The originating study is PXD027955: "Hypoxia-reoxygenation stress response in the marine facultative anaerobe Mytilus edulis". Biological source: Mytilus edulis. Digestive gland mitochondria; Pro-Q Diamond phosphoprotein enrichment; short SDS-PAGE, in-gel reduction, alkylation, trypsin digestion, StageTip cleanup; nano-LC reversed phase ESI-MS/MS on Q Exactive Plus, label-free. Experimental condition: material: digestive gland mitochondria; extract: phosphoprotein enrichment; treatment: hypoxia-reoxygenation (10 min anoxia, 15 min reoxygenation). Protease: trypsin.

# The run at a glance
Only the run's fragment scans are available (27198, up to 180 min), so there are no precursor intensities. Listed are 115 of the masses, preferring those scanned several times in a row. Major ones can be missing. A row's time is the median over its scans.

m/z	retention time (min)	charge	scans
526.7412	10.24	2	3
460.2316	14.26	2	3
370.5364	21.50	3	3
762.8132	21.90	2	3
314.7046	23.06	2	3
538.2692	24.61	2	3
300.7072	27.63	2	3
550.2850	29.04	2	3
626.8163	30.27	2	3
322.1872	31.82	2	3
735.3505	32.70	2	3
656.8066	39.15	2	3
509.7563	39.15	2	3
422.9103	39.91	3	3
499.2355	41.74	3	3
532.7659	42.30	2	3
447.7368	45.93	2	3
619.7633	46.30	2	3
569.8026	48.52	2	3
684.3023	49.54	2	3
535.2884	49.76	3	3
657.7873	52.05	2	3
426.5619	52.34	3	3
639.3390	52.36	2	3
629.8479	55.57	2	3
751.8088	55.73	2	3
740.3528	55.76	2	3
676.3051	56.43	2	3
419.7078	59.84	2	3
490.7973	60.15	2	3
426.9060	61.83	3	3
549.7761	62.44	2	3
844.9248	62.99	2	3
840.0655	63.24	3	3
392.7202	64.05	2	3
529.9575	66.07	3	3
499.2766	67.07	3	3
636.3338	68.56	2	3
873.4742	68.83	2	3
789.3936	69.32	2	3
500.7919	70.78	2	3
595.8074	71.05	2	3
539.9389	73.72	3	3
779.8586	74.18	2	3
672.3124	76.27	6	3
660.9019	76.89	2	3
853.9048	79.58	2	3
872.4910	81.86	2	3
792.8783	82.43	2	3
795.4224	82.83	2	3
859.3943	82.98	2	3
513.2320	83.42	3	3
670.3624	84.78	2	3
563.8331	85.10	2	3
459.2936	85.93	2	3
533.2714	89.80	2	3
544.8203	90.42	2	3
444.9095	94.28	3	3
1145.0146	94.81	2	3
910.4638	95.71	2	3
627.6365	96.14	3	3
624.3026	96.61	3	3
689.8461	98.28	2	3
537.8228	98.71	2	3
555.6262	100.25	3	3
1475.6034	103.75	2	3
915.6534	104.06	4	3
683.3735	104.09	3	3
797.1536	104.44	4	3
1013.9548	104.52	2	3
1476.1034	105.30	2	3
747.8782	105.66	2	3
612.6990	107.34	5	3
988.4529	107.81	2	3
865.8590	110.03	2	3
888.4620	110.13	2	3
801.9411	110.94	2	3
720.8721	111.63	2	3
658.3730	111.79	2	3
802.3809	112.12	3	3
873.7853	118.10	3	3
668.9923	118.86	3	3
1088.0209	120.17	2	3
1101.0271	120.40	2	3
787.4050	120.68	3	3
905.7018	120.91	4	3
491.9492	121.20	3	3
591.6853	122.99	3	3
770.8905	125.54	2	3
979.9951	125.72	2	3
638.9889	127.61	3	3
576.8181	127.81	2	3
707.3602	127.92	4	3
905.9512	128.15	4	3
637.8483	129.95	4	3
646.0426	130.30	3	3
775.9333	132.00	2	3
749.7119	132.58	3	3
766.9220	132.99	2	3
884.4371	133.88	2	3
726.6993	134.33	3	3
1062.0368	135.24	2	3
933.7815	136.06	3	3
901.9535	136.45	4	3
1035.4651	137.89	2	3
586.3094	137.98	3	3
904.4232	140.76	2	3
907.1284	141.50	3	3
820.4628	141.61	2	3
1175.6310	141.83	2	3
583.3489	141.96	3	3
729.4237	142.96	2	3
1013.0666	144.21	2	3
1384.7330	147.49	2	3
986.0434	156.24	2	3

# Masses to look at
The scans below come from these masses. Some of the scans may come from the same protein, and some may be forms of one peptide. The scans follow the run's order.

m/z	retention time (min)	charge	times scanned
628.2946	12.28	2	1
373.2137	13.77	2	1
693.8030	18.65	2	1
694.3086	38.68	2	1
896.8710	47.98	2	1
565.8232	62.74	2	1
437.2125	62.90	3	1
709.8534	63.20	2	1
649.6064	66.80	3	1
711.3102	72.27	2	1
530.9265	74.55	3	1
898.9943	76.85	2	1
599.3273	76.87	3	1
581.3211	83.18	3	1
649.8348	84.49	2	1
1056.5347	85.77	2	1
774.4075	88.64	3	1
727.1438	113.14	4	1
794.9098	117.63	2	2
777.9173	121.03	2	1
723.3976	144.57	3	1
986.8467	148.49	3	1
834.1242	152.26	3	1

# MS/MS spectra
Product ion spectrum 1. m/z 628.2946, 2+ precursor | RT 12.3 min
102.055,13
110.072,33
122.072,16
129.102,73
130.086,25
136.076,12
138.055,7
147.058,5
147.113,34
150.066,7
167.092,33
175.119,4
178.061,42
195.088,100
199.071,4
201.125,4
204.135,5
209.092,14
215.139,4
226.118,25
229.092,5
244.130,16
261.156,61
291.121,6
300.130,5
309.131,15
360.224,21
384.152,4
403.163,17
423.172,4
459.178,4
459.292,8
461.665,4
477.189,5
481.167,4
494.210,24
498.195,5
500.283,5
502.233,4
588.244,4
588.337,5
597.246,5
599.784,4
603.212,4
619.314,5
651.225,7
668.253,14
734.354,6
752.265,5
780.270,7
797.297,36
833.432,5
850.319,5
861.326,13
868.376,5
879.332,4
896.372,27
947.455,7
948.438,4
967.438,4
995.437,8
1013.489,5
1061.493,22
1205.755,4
Putative peptide: GHNNAC(pam)EVVNK
Estimated probability: 0.90
Protein: SRGAP (MEDL_34424, A0A8S3SW40)
What each peak is: b2 at 195.088; y1-H2O at 129.102; y2 at 261.156; b7 at 797.297; y1 at 147.113; immonium H at 110.072; a2 at 167.092; b8 at 896.372; y1-NH3 at 130.086; b5 at 494.210; y9 at 1061.493; y3 at 360.224; int. C(pam)EV at 403.163; y2-NH3 at 244.130; b3 at 309.131; b6 at 668.253; immonium E at 102.055; y4 at 459.292; b9 at 995.437; b7-NH3 at 780.270; b6-NH3 at 651.225; y8 at 947.455; b3-H2O at 291.121; int. NNA at 300.130; y5 at 588.337; a8 at 868.376; b5-NH3 at 477.189; int. NN at 229.092; b8-NH3 at 879.332; y10 2+ at 599.784; b4 at 423.172; a9 at 967.438; int. C(pam)EVV at 502.233

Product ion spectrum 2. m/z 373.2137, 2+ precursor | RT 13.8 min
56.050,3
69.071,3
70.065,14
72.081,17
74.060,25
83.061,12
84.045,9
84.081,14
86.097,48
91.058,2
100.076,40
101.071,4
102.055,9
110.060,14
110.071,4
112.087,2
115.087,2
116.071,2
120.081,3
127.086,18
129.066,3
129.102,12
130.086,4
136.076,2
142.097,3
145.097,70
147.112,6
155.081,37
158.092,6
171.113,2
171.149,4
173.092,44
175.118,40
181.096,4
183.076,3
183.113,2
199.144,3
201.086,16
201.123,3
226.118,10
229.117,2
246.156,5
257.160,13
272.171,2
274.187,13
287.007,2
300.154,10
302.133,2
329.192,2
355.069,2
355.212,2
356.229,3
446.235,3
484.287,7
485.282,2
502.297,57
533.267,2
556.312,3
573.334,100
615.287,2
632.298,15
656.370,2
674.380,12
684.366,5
Putative peptide: ATAEVVR
Estimated probability: 0.98
Protein: DLG1 (MEDL_20733, A0A8S3RHZ5)
What each peak is: y5 at 573.334; a2 at 145.097; y4 at 502.297; b2 at 173.092; y1 at 175.118; b2-H2O at 155.081; immonium T at 74.060; immonium V at 72.081; int. AE at 201.086; y2-NH3 at 257.160; y2 at 274.187; y6 at 674.380; int. AEV at 300.154; b3-H2O at 226.118; immonium E at 102.055; immonium E-H2O at 84.045; y4-H2O at 484.287; y1-NH3 at 158.092; int. VV-CO at 171.149; int. AE-H2O at 183.076; y3-NH3 at 356.229; int. VV at 199.144; int. EV-CO at 201.123; y5-NH3 at 556.312; immonium R-NH3 at 112.087; y6-H2O at 656.370; int. TAE at 302.133; int. EV at 229.117

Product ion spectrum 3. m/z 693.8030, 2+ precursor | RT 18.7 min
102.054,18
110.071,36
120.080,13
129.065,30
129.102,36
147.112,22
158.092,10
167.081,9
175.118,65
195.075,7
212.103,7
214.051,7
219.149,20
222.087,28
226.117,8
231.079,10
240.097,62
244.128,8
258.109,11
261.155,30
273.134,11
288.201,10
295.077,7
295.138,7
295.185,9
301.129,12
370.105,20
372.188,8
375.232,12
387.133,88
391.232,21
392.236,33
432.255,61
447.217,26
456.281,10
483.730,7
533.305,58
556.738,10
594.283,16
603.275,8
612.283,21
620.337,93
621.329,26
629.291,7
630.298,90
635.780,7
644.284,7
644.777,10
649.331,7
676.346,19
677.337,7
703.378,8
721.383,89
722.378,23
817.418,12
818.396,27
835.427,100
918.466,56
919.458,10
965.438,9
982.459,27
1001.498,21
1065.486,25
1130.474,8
Putative peptide: EQM(ox)M(ox)NTSTGSLR
Estimated probability: 0.99
Protein: DLG1 (MEDL_20733, A0A8S3RHZ5)
What each peak is: y8 at 835.427; y6 at 620.337; y7 at 721.383; b3-H2O at 387.133; y1 at 175.118; b2-H2O at 240.097; y4 at 432.255; y5 at 533.305; y9-CH4SO at 918.466; y8-NH3 at 818.396; y9 at 982.459; a1 at 102.054; y3 at 375.232; y8-H2O at 817.418; b2 at 258.109; y10-NH3 2+ at 556.738; y2 at 288.201; y1-NH3 at 158.092; y9-NH3 at 965.438; y7-H2O at 703.378; int. M(ox)M(ox) at 295.077

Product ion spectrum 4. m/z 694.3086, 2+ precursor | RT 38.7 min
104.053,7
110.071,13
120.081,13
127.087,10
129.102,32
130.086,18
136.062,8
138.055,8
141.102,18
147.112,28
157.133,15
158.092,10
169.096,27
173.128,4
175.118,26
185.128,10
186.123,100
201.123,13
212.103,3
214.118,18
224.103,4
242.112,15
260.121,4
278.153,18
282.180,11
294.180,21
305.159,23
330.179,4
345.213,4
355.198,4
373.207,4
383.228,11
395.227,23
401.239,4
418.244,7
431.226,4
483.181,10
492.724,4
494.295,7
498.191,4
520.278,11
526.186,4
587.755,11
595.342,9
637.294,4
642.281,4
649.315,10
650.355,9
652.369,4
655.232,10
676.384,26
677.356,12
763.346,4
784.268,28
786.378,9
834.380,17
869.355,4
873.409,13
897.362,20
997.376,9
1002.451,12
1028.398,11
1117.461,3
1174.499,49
Putative peptide: NVGDESHEEIMK
Estimated probability: 0.99
Protein: SRGAP (MEDL_34424, A0A8S3SW40)
What each peak is: a2 at 186.123; y10 at 1174.499; y1-H2O at 129.102; y1 at 147.112; b2 at 214.118; y2 at 278.153; y1-NH3 at 130.086; immonium H at 110.071; y7 at 873.409; y8 at 1002.451; y10 2+ at 587.755; y4 at 520.278; y5 at 649.315; int. ESHE at 483.181; b9 at 997.376; y6 at 786.378; immonium M at 104.053; y11 2+ at 637.294; y8-H2O 2+ at 492.724

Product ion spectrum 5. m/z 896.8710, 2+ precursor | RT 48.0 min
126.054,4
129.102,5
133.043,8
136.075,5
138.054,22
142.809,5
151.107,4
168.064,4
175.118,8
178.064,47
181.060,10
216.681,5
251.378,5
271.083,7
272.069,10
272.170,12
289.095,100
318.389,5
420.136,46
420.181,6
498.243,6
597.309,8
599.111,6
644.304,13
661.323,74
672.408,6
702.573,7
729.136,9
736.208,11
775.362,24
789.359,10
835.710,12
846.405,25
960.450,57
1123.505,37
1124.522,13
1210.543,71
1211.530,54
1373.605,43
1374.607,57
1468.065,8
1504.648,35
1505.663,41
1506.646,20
Putative peptide: C(cam)QMYSYNANPSSNTR
Estimated probability: 0.99
Protein: Poly [ADP-ribose] polymerase (MEDL_31189, A0A8S3S8Y7)
What each peak is: b2 at 289.095; y6 at 661.323; y11 at 1210.543; y9 at 960.450; y12 iso1 at 1374.607; b3 at 420.136; y12 at 1373.605; y13 iso1 at 1505.663; y10 at 1123.505; y13 at 1504.648; y8 at 846.405; y7 at 775.362; y6-NH3 at 644.304; b2-NH3 at 272.069; y1 at 175.118; a1 at 133.043; b2-H2O at 271.083; immonium Y at 136.075

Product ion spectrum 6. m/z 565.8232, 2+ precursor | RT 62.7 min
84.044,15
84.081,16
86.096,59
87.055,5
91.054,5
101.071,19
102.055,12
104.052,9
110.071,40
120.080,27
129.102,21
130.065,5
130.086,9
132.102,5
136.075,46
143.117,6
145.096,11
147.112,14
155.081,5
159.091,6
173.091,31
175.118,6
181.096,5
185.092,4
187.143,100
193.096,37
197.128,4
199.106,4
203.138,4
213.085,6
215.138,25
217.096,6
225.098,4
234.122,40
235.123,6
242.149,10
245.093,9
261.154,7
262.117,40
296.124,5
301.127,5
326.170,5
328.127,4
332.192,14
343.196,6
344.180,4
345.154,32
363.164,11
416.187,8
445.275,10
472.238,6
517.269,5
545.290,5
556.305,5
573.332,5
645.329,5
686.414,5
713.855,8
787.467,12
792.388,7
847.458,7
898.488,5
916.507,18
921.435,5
Putative peptide: TLETLQIANK
Estimated probability: 0.99
Protein: DLG1 (MEDL_20733, A0A8S3RHZ5)
What each peak is: a2 at 187.143; immonium L/I at 86.096; b2 at 215.138; y1-H2O at 129.102; immonium Q at 101.071; y8 at 916.507; immonium K-NH3 at 84.081; immonium E-H2O at 84.044; y3 at 332.192; y1 at 147.112; immonium E at 102.055; y7 at 787.467; y4 at 445.275; y1-NH3 at 130.086; y2 at 261.154; int. ETLQ at 472.238; int. TLQ at 343.196; y6 at 686.414; immonium N at 87.055; y5-NH3 at 556.305; b3-H2O at 326.170; y8-H2O at 898.488; y5 at 573.332; b3 at 344.180; b2-H2O at 197.128

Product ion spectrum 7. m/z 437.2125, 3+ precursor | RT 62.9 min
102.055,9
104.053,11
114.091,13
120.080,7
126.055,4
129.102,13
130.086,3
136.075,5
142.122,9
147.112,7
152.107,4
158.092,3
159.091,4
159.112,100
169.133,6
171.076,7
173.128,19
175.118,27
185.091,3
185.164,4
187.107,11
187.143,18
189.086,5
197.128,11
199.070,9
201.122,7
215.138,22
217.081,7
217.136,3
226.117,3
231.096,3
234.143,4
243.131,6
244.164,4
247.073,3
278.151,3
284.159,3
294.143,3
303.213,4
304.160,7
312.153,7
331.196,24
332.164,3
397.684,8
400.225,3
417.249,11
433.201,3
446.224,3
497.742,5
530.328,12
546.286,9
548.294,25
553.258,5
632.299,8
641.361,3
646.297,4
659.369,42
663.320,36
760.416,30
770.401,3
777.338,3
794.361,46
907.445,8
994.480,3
Putative peptide: SVESIMDMNKR
Estimated probability: 0.99
Protein: DLG1 (MEDL_20733, A0A8S3RHZ5)
What each peak is: a2 at 159.112; y6 at 794.361; y5 at 663.320; y1 at 175.118; y4 at 548.294; int. SI-CO at 173.128; b2 at 187.107; immonium M at 104.053; int. ES-H2O at 199.070; immonium E at 102.055; y6 2+ at 397.684; y7 at 907.445; int. SI at 201.122; int. ES at 217.081; int. ES-CO at 189.086; y9-H2O 2+ at 553.258; y8 2+ at 497.742; y5-NH3 at 646.297; y2 at 303.213; y8 at 994.480; int. MD at 247.073; y3-NH3 at 400.225; y6-NH3 at 777.338; y1-NH3 at 158.092; y5 2+ at 332.164

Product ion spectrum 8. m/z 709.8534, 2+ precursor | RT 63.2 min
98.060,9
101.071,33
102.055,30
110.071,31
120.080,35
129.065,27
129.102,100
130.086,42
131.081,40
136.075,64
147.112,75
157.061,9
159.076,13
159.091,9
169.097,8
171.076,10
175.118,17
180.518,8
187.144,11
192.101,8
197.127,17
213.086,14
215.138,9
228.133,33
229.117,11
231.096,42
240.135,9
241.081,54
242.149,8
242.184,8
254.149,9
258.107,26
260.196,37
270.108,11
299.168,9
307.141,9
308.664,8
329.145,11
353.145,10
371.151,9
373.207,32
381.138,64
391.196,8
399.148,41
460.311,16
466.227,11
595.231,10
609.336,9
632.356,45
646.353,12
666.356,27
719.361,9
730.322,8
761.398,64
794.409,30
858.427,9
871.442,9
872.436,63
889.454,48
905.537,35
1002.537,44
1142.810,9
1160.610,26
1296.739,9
Putative peptide: EEGTLQEGDTVLK
Estimated probability: 0.99
Protein: TJP1 (MEDL_8128, A0A8S3QEL3)
What each peak is: y1-H2O at 129.102; y1 at 147.112; y7 at 761.398; y8-NH3 at 872.436; b2-H2O at 241.081; y8 at 889.454; y6 at 632.356; y9 at 1002.537; y1-NH3 at 130.086; a2 at 231.096; b4-H2O at 399.148; int. GT-CO at 131.081; y2 at 260.196; immonium Q at 101.071; a1 at 102.055; y11 at 1160.610; int. QE at 258.107; int. TL-H2O at 197.127; y4 at 460.311; int. GT at 159.076; int. TL-CO at 187.144; y8-H2O at 871.442; int. TL at 215.138; int. LQ at 242.149; y2-H2O at 242.184

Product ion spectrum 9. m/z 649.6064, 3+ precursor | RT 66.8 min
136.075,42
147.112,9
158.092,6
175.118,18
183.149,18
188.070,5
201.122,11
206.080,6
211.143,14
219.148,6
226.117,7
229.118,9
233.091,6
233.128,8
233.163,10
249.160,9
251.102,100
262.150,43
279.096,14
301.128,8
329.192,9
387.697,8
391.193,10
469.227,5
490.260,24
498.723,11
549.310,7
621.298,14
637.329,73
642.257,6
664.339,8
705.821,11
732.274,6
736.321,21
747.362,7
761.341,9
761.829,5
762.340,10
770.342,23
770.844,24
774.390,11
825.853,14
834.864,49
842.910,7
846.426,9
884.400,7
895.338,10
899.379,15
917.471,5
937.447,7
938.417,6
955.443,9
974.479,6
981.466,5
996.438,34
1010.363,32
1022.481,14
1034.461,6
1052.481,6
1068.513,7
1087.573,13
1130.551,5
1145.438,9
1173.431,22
Putative peptide: DYEEDSRDYHFVESR
Estimated probability: 0.99
Protein: DLG1 (MEDL_20733, A0A8S3RHZ5)
What each peak is: a2 at 251.102; y5 at 637.329; y13 2+ at 834.864; y2 at 262.150; immonium Y at 136.075; b8 at 1010.363; y12 2+ iso1 at 770.844; y4 at 490.260; y12 2+ at 770.342; b9 at 1173.431; y1 at 175.118; y13-H2O 2+ at 825.853; b2 at 279.096; y11 2+ at 705.821; int. VE-CO at 201.122; y6 at 774.390; b7 at 895.338; y3 at 391.193; a9 at 1145.438; int. VE at 229.118; y12-H2O 2+ at 761.341; y6 2+ at 387.697; int. YH at 301.128; y7 at 937.447; y8-H2O at 1034.461; y1-NH3 at 158.092; y8 at 1052.481; y7 2+ at 469.227; y12-NH3 2+ at 761.829

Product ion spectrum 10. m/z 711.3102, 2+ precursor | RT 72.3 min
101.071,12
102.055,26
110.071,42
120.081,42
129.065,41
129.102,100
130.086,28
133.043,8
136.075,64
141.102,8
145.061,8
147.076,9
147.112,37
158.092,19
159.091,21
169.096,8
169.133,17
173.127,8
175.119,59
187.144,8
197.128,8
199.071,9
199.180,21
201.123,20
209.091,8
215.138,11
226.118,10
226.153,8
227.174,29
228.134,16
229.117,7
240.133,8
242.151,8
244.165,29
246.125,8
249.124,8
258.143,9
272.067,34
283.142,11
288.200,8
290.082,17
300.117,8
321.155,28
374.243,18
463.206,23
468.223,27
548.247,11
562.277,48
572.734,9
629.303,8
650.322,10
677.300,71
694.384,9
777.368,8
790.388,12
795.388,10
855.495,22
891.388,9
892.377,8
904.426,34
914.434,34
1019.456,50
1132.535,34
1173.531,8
Putative peptide: EC(cam)LDNIDVC(cam)AGR
Estimated probability: 0.99
Protein: VWFA domain-containing protein (MEDL_60355, A0A8S3UWG0)
What each peak is: y6 at 677.300; y1 at 175.119; y9 at 1019.456; y5 at 562.277; y8 at 904.426; b2-H2O at 272.067; y10 at 1132.535; a1 at 102.055; y4 at 463.206; y1-NH3 at 158.092; b2 at 290.082; y7 at 790.388; immonium C(cam) at 133.043

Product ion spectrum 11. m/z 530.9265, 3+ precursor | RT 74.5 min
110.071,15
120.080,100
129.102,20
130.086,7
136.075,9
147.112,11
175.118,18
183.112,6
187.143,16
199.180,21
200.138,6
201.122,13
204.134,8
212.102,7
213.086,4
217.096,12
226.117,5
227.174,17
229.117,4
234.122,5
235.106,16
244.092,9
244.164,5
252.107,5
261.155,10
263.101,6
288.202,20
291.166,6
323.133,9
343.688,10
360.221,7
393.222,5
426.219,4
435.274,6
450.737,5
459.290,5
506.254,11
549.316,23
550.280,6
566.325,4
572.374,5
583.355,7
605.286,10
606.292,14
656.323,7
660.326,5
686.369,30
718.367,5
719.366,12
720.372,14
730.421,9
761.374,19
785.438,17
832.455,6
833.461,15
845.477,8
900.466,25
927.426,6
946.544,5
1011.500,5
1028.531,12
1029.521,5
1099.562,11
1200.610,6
Putative peptide: FDQTAQDVHNFIR
Estimated probability: 0.99
Protein: 10-formyltetrahydrofolate dehydrogenase (MEDL_29283, A0A8S3S4L6)
What each peak is: immonium F at 120.080; y5 at 686.369; y7 at 900.466; y4 at 549.316; y2 at 288.202; y1 at 175.118; y6 at 785.438; a2 at 235.106; immonium H at 110.071; y8 at 1028.531; y8-NH3 2+ at 506.254; y9 at 1099.562; y5 2+ at 343.688; int. DQ at 244.092; y11-NH3 2+ at 656.323; y9 2+ at 550.280; b2 at 263.101; y10 at 1200.610; y3 at 435.274; y7 2+ at 450.737; y6 2+ at 393.222; int. HN at 252.107; y8-NH3 at 1011.500

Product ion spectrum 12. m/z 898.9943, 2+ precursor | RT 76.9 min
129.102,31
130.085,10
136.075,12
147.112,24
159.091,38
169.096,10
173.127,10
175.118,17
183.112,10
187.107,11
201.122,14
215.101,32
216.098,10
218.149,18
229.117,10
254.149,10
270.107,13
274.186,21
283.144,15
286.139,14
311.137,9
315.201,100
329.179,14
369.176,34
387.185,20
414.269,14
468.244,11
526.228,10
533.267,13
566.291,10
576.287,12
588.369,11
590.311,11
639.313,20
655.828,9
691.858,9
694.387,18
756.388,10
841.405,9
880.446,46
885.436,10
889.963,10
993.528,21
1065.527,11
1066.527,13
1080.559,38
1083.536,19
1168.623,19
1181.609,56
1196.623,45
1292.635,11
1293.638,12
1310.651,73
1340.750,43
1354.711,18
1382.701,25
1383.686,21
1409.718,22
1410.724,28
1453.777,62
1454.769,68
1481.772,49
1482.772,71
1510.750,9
Putative peptide: EVIRDQSGPTIWVPAK isolated at M+1
Estimated probability: 0.99
Protein: DLG1 (MEDL_20733, A0A8S3RHZ5)
What each peak is: y3 at 315.201; b13 iso1 at 1482.772; y13 at 1454.769; a13 at 1453.777; b13 at 1481.772; b11 at 1196.623; immonium W at 159.091; y1-H2O at 129.102; b12 at 1382.701; y1 at 147.112; a11 at 1168.623; b10 at 1083.536; y2 at 218.149; a12 at 1354.711; int. PTIWVP at 694.387; y4 at 414.269; a2 at 201.122; b10-H2O iso1 at 1066.527; b10-H2O 2+ at 533.267; b10-H2O at 1065.527; b8 at 885.436; precursor-NH3 2+ at 889.963; b2 at 229.117; y1-NH3 at 130.085; b12 2+ at 691.858

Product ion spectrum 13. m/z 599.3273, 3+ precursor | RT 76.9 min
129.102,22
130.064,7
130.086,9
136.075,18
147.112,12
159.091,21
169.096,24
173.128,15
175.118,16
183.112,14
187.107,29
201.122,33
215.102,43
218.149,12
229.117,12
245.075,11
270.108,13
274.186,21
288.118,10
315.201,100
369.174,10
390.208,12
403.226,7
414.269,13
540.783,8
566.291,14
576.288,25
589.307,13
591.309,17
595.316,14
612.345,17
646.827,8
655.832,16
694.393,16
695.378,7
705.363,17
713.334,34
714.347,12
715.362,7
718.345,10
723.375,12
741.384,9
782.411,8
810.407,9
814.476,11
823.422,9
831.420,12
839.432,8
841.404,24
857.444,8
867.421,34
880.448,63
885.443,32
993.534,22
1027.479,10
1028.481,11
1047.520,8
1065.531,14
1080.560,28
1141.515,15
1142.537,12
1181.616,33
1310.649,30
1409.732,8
Putative peptide: EVIRDQSGPTIWVPAK
Estimated probability: 0.99
Protein: DLG1 (MEDL_20733, A0A8S3RHZ5)
What each peak is: y3 at 315.201; b8-H2O at 867.421; a2 at 201.122; b8 at 885.443; y1-H2O at 129.102; immonium W at 159.091; int. PTIWVP at 694.393; b5-H2O at 595.316; b10-H2O at 1065.531; y4 at 414.269; b6-H2O at 723.375; y2 at 218.149; b2 at 229.117; y1 at 147.112; y7 at 814.476; y1-NH3 at 130.086; b6 at 741.384; b7-H2O at 810.407; a8 at 857.444
Apparently also in the isolation window: VDATVETSLGEKYEVR/3 at m/z 599.30, with y1 at 175.118; b2 at 215.102; y2 at 274.186; y3 at 403.226; y4 at 566.291; y6 at 823.422; y7 at 880.448; y8 at 993.534; y9 at 1080.560; y10 at 1181.616; y11 at 1310.649

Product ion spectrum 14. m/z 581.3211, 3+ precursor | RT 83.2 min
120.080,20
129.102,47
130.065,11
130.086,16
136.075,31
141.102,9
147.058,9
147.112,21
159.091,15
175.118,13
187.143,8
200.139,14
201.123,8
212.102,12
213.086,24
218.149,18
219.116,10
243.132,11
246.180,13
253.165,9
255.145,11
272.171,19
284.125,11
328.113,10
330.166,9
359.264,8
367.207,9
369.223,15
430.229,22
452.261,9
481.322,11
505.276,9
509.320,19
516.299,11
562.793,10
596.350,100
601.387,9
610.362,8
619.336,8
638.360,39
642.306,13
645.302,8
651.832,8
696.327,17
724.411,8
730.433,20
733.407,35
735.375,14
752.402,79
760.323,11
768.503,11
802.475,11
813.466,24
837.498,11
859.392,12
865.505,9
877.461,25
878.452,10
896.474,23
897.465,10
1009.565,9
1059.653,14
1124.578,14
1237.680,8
Putative peptide: LRAPAENIM(ox)ELELVK
Estimated probability: 0.99
Protein: DLG1 (MEDL_20733, A0A8S3RHZ5)
What each peak is: b7 at 752.402; y1-H2O at 129.102; b6 at 638.360; y7 at 877.461; y7-CH4SO at 813.466; y7-H2O 2+ at 430.229; y1 at 147.112; y6 at 730.433; b5 at 509.320; y1-NH3 at 130.086; b7-NH3 at 735.375; y2 at 246.180; a5 at 481.322; b2-NH3 at 253.165; y5 at 601.387; a6 at 610.362; y3 at 359.264; a7 at 724.411

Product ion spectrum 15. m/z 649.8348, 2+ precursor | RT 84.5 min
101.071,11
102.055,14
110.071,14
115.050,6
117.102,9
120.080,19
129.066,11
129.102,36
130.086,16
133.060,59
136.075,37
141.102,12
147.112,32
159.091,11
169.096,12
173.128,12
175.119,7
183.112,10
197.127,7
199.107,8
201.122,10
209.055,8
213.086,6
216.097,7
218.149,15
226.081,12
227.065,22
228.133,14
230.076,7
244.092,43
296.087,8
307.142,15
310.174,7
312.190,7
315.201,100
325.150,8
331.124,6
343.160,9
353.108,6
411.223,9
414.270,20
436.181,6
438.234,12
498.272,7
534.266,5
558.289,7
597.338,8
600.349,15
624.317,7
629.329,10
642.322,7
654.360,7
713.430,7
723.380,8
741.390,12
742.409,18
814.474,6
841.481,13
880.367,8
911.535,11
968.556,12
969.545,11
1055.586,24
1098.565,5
Compared with scan 13, the neutral mass is about 497.31 Da lighter. The peaks in common include that scan's y1, y2, y3, y4 and y7.
Putative peptide: DQSGPTIWVPAK
Estimated probability: 0.90
Protein: DLG1 (MEDL_20733, A0A8S3RHZ5)
What each peak is: y3 at 315.201; b2 at 244.092; y1-H2O at 129.102; y1 at 147.112; y10 at 1055.586; b2-NH3 at 227.065; y4 at 414.270; y1-NH3 at 130.086; y2 at 218.149; y5 at 600.349; y9 at 968.556; b2-H2O at 226.081; int. PA at 169.096; int. PA-CO at 141.102; immonium Q at 101.071; y8 at 911.535; immonium W at 159.091; y2-NH3 at 201.122; int. SGPT at 343.160; int. PTIWV at 597.338; int. PT at 199.107; int. PTIW at 498.272; a2 at 216.097; int. VP at 197.127; int. PTI at 312.190; y6 at 713.430; b3 at 331.124; y7 at 814.474
Apparently also in the isolation window: VTEQVLAFTYK/2 at m/z 649.85, with y2 at 310.174; y3 at 411.223; y4 at 558.289; y5 at 629.329; y6 at 742.409; y7 at 841.481

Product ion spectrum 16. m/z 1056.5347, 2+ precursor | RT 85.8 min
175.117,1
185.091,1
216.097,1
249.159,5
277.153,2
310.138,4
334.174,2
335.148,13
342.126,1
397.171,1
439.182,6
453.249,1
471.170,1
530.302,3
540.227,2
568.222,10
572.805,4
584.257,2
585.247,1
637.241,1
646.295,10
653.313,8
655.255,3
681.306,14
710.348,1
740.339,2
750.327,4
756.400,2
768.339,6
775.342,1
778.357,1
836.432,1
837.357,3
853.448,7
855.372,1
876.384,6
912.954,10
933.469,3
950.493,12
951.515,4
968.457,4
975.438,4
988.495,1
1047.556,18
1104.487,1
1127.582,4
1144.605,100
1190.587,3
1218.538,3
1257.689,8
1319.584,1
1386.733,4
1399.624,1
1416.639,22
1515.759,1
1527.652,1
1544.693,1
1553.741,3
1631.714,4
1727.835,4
Putative peptide: TVSPPDEELPPPPPELQNR
Estimated probability: 0.99
Protein: DLG1 (MEDL_20733, A0A8S3RHZ5)
What each peak is: y10 at 1144.605; y9 at 1047.556; int. PPDEEL at 681.306; y8 at 950.493; int. PPDEE at 568.222; y16 2+ at 912.954; y11 at 1257.689; y7 at 853.448; int. PPDE at 439.182; b9 at 968.457; y10-NH3 at 1127.582; y15 at 1727.835; y10 2+ at 572.805; y12 at 1386.733; int. PPD at 310.138; y8-NH3 at 933.469; y4 at 530.302; b8-H2O at 837.357; int. PDEEL at 584.257; y6 at 756.400; int. PDEE at 471.170; int. PDE at 342.126; b8 at 855.372; int. SP at 185.091; y13 at 1515.759; int. SPPD at 397.171; y7-NH3 at 836.432; y1 at 175.117
Apparently also in the isolation window: YIGFSQPTNEVTEPVDC(cam)R/2 at m/z 1056.48, with b2 at 277.153; b3 at 334.174; y2 at 335.148; y5 at 646.295; y6 at 775.342; y7 at 876.384; y9 at 1104.487; y10 at 1218.538; y11 at 1319.584; y12 at 1416.639; y13 at 1544.693

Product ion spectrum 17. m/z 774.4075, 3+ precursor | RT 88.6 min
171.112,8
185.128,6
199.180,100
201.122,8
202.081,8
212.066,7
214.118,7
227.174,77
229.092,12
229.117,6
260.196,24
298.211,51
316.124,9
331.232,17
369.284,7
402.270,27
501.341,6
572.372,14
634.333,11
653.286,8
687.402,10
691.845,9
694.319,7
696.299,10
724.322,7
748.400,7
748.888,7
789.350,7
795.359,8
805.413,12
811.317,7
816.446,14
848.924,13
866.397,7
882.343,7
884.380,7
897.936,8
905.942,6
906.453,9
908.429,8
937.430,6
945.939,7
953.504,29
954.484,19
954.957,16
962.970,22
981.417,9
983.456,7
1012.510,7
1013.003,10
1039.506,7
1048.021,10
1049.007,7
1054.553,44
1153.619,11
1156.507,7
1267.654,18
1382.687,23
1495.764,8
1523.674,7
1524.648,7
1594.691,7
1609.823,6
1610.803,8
Putative peptide: LIAVNNSNLDNVTHEDAVAALK
Estimated probability: 0.99
Protein: DLG1 (MEDL_20733, A0A8S3RHZ5)
What each peak is: a2 at 199.180; b2 at 227.174; b3 at 298.211; b10 at 1054.553; y9 at 953.504; y4 at 402.270; y2 at 260.196; y13 at 1382.687; y18 2+ at 962.970; b12 at 1267.654; y3 at 331.232; y8 at 816.446; y6 at 572.372; y16 2+ at 848.924; int. NN at 229.092; y15 2+ at 805.413; y11 at 1153.619; y12 2+ at 634.333; y20 2+ at 1048.021; y7 at 687.402; y19 2+ iso1 at 1013.003; y13 2+ at 691.845; int. NNS at 316.124; int. AV at 171.112; int. VT at 201.122; y14 at 1495.764; int. NS at 202.081; y20-NH3 2+ at 1039.506; y19 2+ at 1012.510; y14 2+ at 748.400; int. VN at 214.118; int. IA at 185.128; y17 2+ at 905.942; y5 at 501.341; int. LD at 229.117; y15 at 1609.823

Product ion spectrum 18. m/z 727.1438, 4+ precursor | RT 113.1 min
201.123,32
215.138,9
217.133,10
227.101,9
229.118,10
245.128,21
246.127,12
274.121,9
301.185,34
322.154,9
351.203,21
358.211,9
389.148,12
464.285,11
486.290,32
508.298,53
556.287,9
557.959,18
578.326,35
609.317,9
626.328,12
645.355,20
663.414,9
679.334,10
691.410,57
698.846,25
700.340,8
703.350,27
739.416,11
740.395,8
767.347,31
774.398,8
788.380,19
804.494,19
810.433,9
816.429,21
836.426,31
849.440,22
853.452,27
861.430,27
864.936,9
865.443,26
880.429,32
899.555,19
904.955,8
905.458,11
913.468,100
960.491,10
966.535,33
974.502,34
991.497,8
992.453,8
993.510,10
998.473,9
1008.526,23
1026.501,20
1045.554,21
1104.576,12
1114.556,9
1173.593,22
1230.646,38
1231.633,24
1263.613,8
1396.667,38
Putative peptide: AGFPPGVINILPGPGSSIGQALSEHPHVR isolated at M+1
Estimated probability: 0.99
Protein: 10-formyltetrahydrofolate dehydrogenase (MEDL_29283, A0A8S3S4L6)
What each peak is: y18 2+ at 913.468; y4 at 508.298; y11 at 1230.646; int. PPGVIN at 578.326; y8 at 974.502; b10 at 966.535; y16 2+ at 836.426; y7 at 861.430; b9 at 853.452; y17 2+ iso1 at 865.443; y10 at 1173.593; y9 at 1045.554; int. PPGV at 351.203; y5 at 645.355; y16 3+ at 557.959; b7 at 626.328; b8 at 739.416; int. PPGVI at 464.285; y18-NH3 2+ iso1 at 905.458; y18 3+ at 609.317; y17 2+ at 864.936; y6 at 774.398; y18-NH3 2+ at 904.955

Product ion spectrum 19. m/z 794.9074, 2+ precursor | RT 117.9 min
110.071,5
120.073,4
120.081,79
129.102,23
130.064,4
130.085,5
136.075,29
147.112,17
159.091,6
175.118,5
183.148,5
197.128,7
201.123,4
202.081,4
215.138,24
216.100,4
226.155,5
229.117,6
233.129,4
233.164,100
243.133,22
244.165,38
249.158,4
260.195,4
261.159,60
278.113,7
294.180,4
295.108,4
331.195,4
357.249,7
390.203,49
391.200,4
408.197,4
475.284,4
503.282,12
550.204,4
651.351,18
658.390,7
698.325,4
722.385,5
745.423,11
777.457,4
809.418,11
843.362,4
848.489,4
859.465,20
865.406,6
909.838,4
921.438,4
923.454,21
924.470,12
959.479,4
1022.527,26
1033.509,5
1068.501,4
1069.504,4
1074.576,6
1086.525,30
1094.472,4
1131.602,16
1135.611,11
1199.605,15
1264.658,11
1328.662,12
Putative peptide: FIELYNSAFM(ox)LPK
Estimated probability: 0.99
Protein: SRGAP (MEDL_34424, A0A8S3SW40)
What each peak is: a2 at 233.164; immonium F at 120.081; b2 at 261.159; b3 at 390.203; y2 at 244.165; y9 at 1086.525; immonium Y at 136.075; y9-CH4SO at 1022.527; int. IE-CO at 215.138; y1-H2O at 129.102; int. IE at 243.133; y8 at 923.454; y8-CH4SO at 859.465; y5 at 651.351; y1 at 147.112; y10 at 1199.605; y11 at 1328.662; b4 at 503.282; y11-CH4SO at 1264.658; y10-CH4SO at 1135.611; y7 at 809.418; y7-CH4SO at 745.423; y6-CH4SO at 658.390; int. YN at 278.113; y3 at 357.249; y2-H2O at 226.155; y1-NH3 at 130.085; y6 at 722.385; y9-NH3 at 1069.504; int. FM(ox)L at 408.197; b8-NH3 at 921.438; b9-NH3 at 1068.501; int. NS at 202.081; int. FM(ox) at 295.108

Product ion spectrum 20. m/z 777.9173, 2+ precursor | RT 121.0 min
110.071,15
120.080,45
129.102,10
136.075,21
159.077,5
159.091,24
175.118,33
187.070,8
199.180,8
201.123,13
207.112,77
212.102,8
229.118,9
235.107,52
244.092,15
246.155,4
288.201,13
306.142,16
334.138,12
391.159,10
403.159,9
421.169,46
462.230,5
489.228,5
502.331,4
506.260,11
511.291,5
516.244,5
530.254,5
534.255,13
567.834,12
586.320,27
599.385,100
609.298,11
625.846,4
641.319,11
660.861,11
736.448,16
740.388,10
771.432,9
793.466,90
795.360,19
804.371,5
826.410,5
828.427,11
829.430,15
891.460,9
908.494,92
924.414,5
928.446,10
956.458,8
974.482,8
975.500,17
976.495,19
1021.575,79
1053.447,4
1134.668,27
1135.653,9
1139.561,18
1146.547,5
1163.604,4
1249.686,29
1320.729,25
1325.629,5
Putative peptide: SFADLLDGHPTLLR
Estimated probability: 0.99
Protein: Lipase maturation factor 2 (MEDL_9360, A0A8S3QBW3)
What each peak is: y5 at 599.385; y8 at 908.494; y7 at 793.466; y9 at 1021.575; a2 at 207.112; b2 at 235.107; b4 at 421.169; immonium F at 120.080; y1 at 175.118; y11 at 1249.686; y10 at 1134.668; y12 at 1320.729; b3 at 306.142; y6 at 736.448; immonium H at 110.071; y2 at 288.201; b5 at 534.255; int. DL-CO at 201.123; int. FAD at 334.138; y10 2+ at 567.834; y12 2+ at 660.861; a5 at 506.260; b4-H2O at 403.159; y8-NH3 at 891.460; int. DL at 229.118; int. AD at 187.070; y9 2+ at 511.291; b5-H2O at 516.244; int. AD-CO at 159.077; y4 at 502.331

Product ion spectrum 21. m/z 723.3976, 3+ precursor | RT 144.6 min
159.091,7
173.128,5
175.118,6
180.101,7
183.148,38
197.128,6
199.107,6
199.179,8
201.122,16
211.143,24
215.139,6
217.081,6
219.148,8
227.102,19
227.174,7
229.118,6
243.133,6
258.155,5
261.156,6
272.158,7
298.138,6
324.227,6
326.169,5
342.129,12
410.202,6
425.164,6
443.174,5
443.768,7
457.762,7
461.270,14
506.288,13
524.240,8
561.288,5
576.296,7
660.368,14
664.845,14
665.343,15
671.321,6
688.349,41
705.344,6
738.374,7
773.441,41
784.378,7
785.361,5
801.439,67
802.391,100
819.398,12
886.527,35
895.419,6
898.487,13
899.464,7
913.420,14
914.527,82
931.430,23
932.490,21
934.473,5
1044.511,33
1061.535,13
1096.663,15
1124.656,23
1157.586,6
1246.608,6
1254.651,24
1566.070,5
Putative peptide: TRWPFILPILEPEDTVNK
Estimated probability: 0.99
Protein: Uncharacterized protein (MEDL_32230, A0A8S3SCU9)
What each peak is: y7 at 802.391; b7 at 914.527; b6 at 801.439; a6 at 773.441; b5 at 688.349; int. LP-CO at 183.148; a7 at 886.527; y9 at 1044.511; y11 at 1254.651; int. LP at 211.143; y8 at 931.430; b9 at 1124.656; int. EP at 227.102; int. TV at 201.122; a9 at 1096.663; y4 at 461.270; y8-H2O at 913.420; b8 2+ at 506.288; int. PED at 342.129; int. IL-CO at 199.179; y7-H2O at 784.378; b7 2+ at 457.762; y5 at 576.296; int. IL at 227.174; immonium W at 159.091; int. EP-CO at 199.107; y10 at 1157.586; int. DT at 217.081; y6 at 705.344; int. LE at 243.133; b5-NH3 at 671.321; y2 at 261.156; int. LE-CO at 215.139; int. ILP at 324.227; b2 at 258.155; int. PEDT at 443.174; y7-NH3 at 785.361; int. TV-CO at 173.128

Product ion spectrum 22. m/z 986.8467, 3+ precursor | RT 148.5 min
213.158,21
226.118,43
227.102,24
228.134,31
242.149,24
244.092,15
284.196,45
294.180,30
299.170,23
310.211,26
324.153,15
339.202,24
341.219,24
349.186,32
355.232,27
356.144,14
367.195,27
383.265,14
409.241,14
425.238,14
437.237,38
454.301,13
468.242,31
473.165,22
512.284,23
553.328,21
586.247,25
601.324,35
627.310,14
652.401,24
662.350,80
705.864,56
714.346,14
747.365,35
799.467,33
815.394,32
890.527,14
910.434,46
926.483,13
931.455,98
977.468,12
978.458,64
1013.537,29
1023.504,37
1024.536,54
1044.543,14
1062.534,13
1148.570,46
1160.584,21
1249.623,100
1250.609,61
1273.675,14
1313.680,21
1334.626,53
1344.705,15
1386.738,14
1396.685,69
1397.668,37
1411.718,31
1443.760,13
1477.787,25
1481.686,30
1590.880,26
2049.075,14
Putative peptide: GLLVAPPEIPM(ox)TGALFGEGLYTSDAFFK isolated at M+1
Estimated probability: 0.90
Protein: Poly [ADP-ribose] polymerase (MEDL_31189, A0A8S3S8Y7)
What each peak is: y8 at 978.458; y12 at 1334.626; y10 at 1148.570; b3 at 284.196; int. PPEI at 437.237; y7 at 815.394; y2 at 294.180; y13 at 1481.686; int. GAL at 242.149; y4 at 512.284; int. GEG at 244.092; int. PPE at 324.153; b9 at 890.527; y5 at 627.310; y6 at 714.346; b4 at 383.265; b5 at 454.301

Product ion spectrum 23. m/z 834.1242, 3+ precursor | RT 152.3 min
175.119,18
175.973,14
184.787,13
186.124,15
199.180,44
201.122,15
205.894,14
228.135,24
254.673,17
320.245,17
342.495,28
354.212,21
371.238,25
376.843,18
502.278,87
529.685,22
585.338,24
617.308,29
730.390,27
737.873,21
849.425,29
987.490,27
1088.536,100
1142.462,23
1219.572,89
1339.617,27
Putative peptide: unassigned

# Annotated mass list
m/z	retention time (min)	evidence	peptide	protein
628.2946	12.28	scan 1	GHNNAC(pam)EVVNK	SRGAP (A0A8S3SW40)
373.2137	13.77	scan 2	ATAEVVR	DLG1 (A0A8S3RHZ5)
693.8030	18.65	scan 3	EQM(ox)M(ox)NTSTGSLR	DLG1 (A0A8S3RHZ5)
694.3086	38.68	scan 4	NVGDESHEEIMK	SRGAP (A0A8S3SW40)
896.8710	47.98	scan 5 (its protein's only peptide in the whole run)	C(cam)QMYSYNANPSSNTR	Poly [ADP-ribose] polymerase (A0A8S3S8Y7) (rests on one peptide)
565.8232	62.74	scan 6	TLETLQIANK	DLG1 (A0A8S3RHZ5)
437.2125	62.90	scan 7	SVESIMDMNKR	DLG1 (A0A8S3RHZ5)
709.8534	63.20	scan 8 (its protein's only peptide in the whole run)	EEGTLQEGDTVLK	TJP1 (A0A8S3QEL3) (rests on one peptide)
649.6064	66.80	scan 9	DYEEDSRDYHFVESR	DLG1 (A0A8S3RHZ5)
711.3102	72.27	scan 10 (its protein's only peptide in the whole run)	EC(cam)LDNIDVC(cam)AGR	VWFA domain-containing protein (A0A8S3UWG0) (rests on one peptide)
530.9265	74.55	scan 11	FDQTAQDVHNFIR	10-formyltetrahydrofolate dehydrogenase (A0A8S3S4L6)
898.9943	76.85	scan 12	EVIRDQSGPTIWVPAK isolated at M+1	DLG1 (A0A8S3RHZ5)
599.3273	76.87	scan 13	EVIRDQSGPTIWVPAK	DLG1 (A0A8S3RHZ5)
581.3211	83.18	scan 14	LRAPAENIM(ox)ELELVK	DLG1 (A0A8S3RHZ5)
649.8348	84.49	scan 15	DQSGPTIWVPAK	DLG1 (A0A8S3RHZ5)
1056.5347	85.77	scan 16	TVSPPDEELPPPPPELQNR	DLG1 (A0A8S3RHZ5)
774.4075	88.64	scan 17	LIAVNNSNLDNVTHEDAVAALK	DLG1 (A0A8S3RHZ5)
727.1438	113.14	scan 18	AGFPPGVINILPGPGSSIGQALSEHPHVR isolated at M+1	10-formyltetrahydrofolate dehydrogenase (A0A8S3S4L6)
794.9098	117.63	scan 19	FIELYNSAFM(ox)LPK	SRGAP (A0A8S3SW40)
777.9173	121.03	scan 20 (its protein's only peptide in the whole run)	SFADLLDGHPTLLR	Lipase maturation factor 2 (A0A8S3QBW3) (rests on one peptide)
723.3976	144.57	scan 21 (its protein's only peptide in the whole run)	TRWPFILPILEPEDTVNK	Uncharacterized protein (A0A8S3SCU9) (rests on one peptide)
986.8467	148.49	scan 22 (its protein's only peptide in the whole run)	GLLVAPPEIPM(ox)TGALFGEGLYTSDAFFK isolated at M+1	Poly [ADP-ribose] polymerase (A0A8S3S8Y7) (rests on one peptide)
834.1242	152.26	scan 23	unknown	-

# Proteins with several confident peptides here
- Scans 1, 4 and 19: 3 peptides of SRGAP (MEDL_34424, A0A8S3SW40). These scans cover residues 127-138, 268-278 and 292-304 of its 396 residues.
- Scans 2, 3, 6, 7, 9, 12, 13, 14, 15, 16 and 17: 10 peptides of DLG1 (MEDL_20733, A0A8S3RHZ5). These scans cover residues 71-80, 97-115, 268-282, 329-357, 525-536, 734-748, 816-826 and 868-883 of its 886 residues.
- Scans 5 and 22: 2 peptides of Poly [ADP-ribose] polymerase (MEDL_31189, A0A8S3S8Y7). These scans cover residues 83-125 of its 227 residues.
- Scans 11 and 18: 2 peptides of 10-formyltetrahydrofolate dehydrogenase (MEDL_29283, A0A8S3S4L6). These scans cover residues 234-246 and 635-663 of its 835 residues.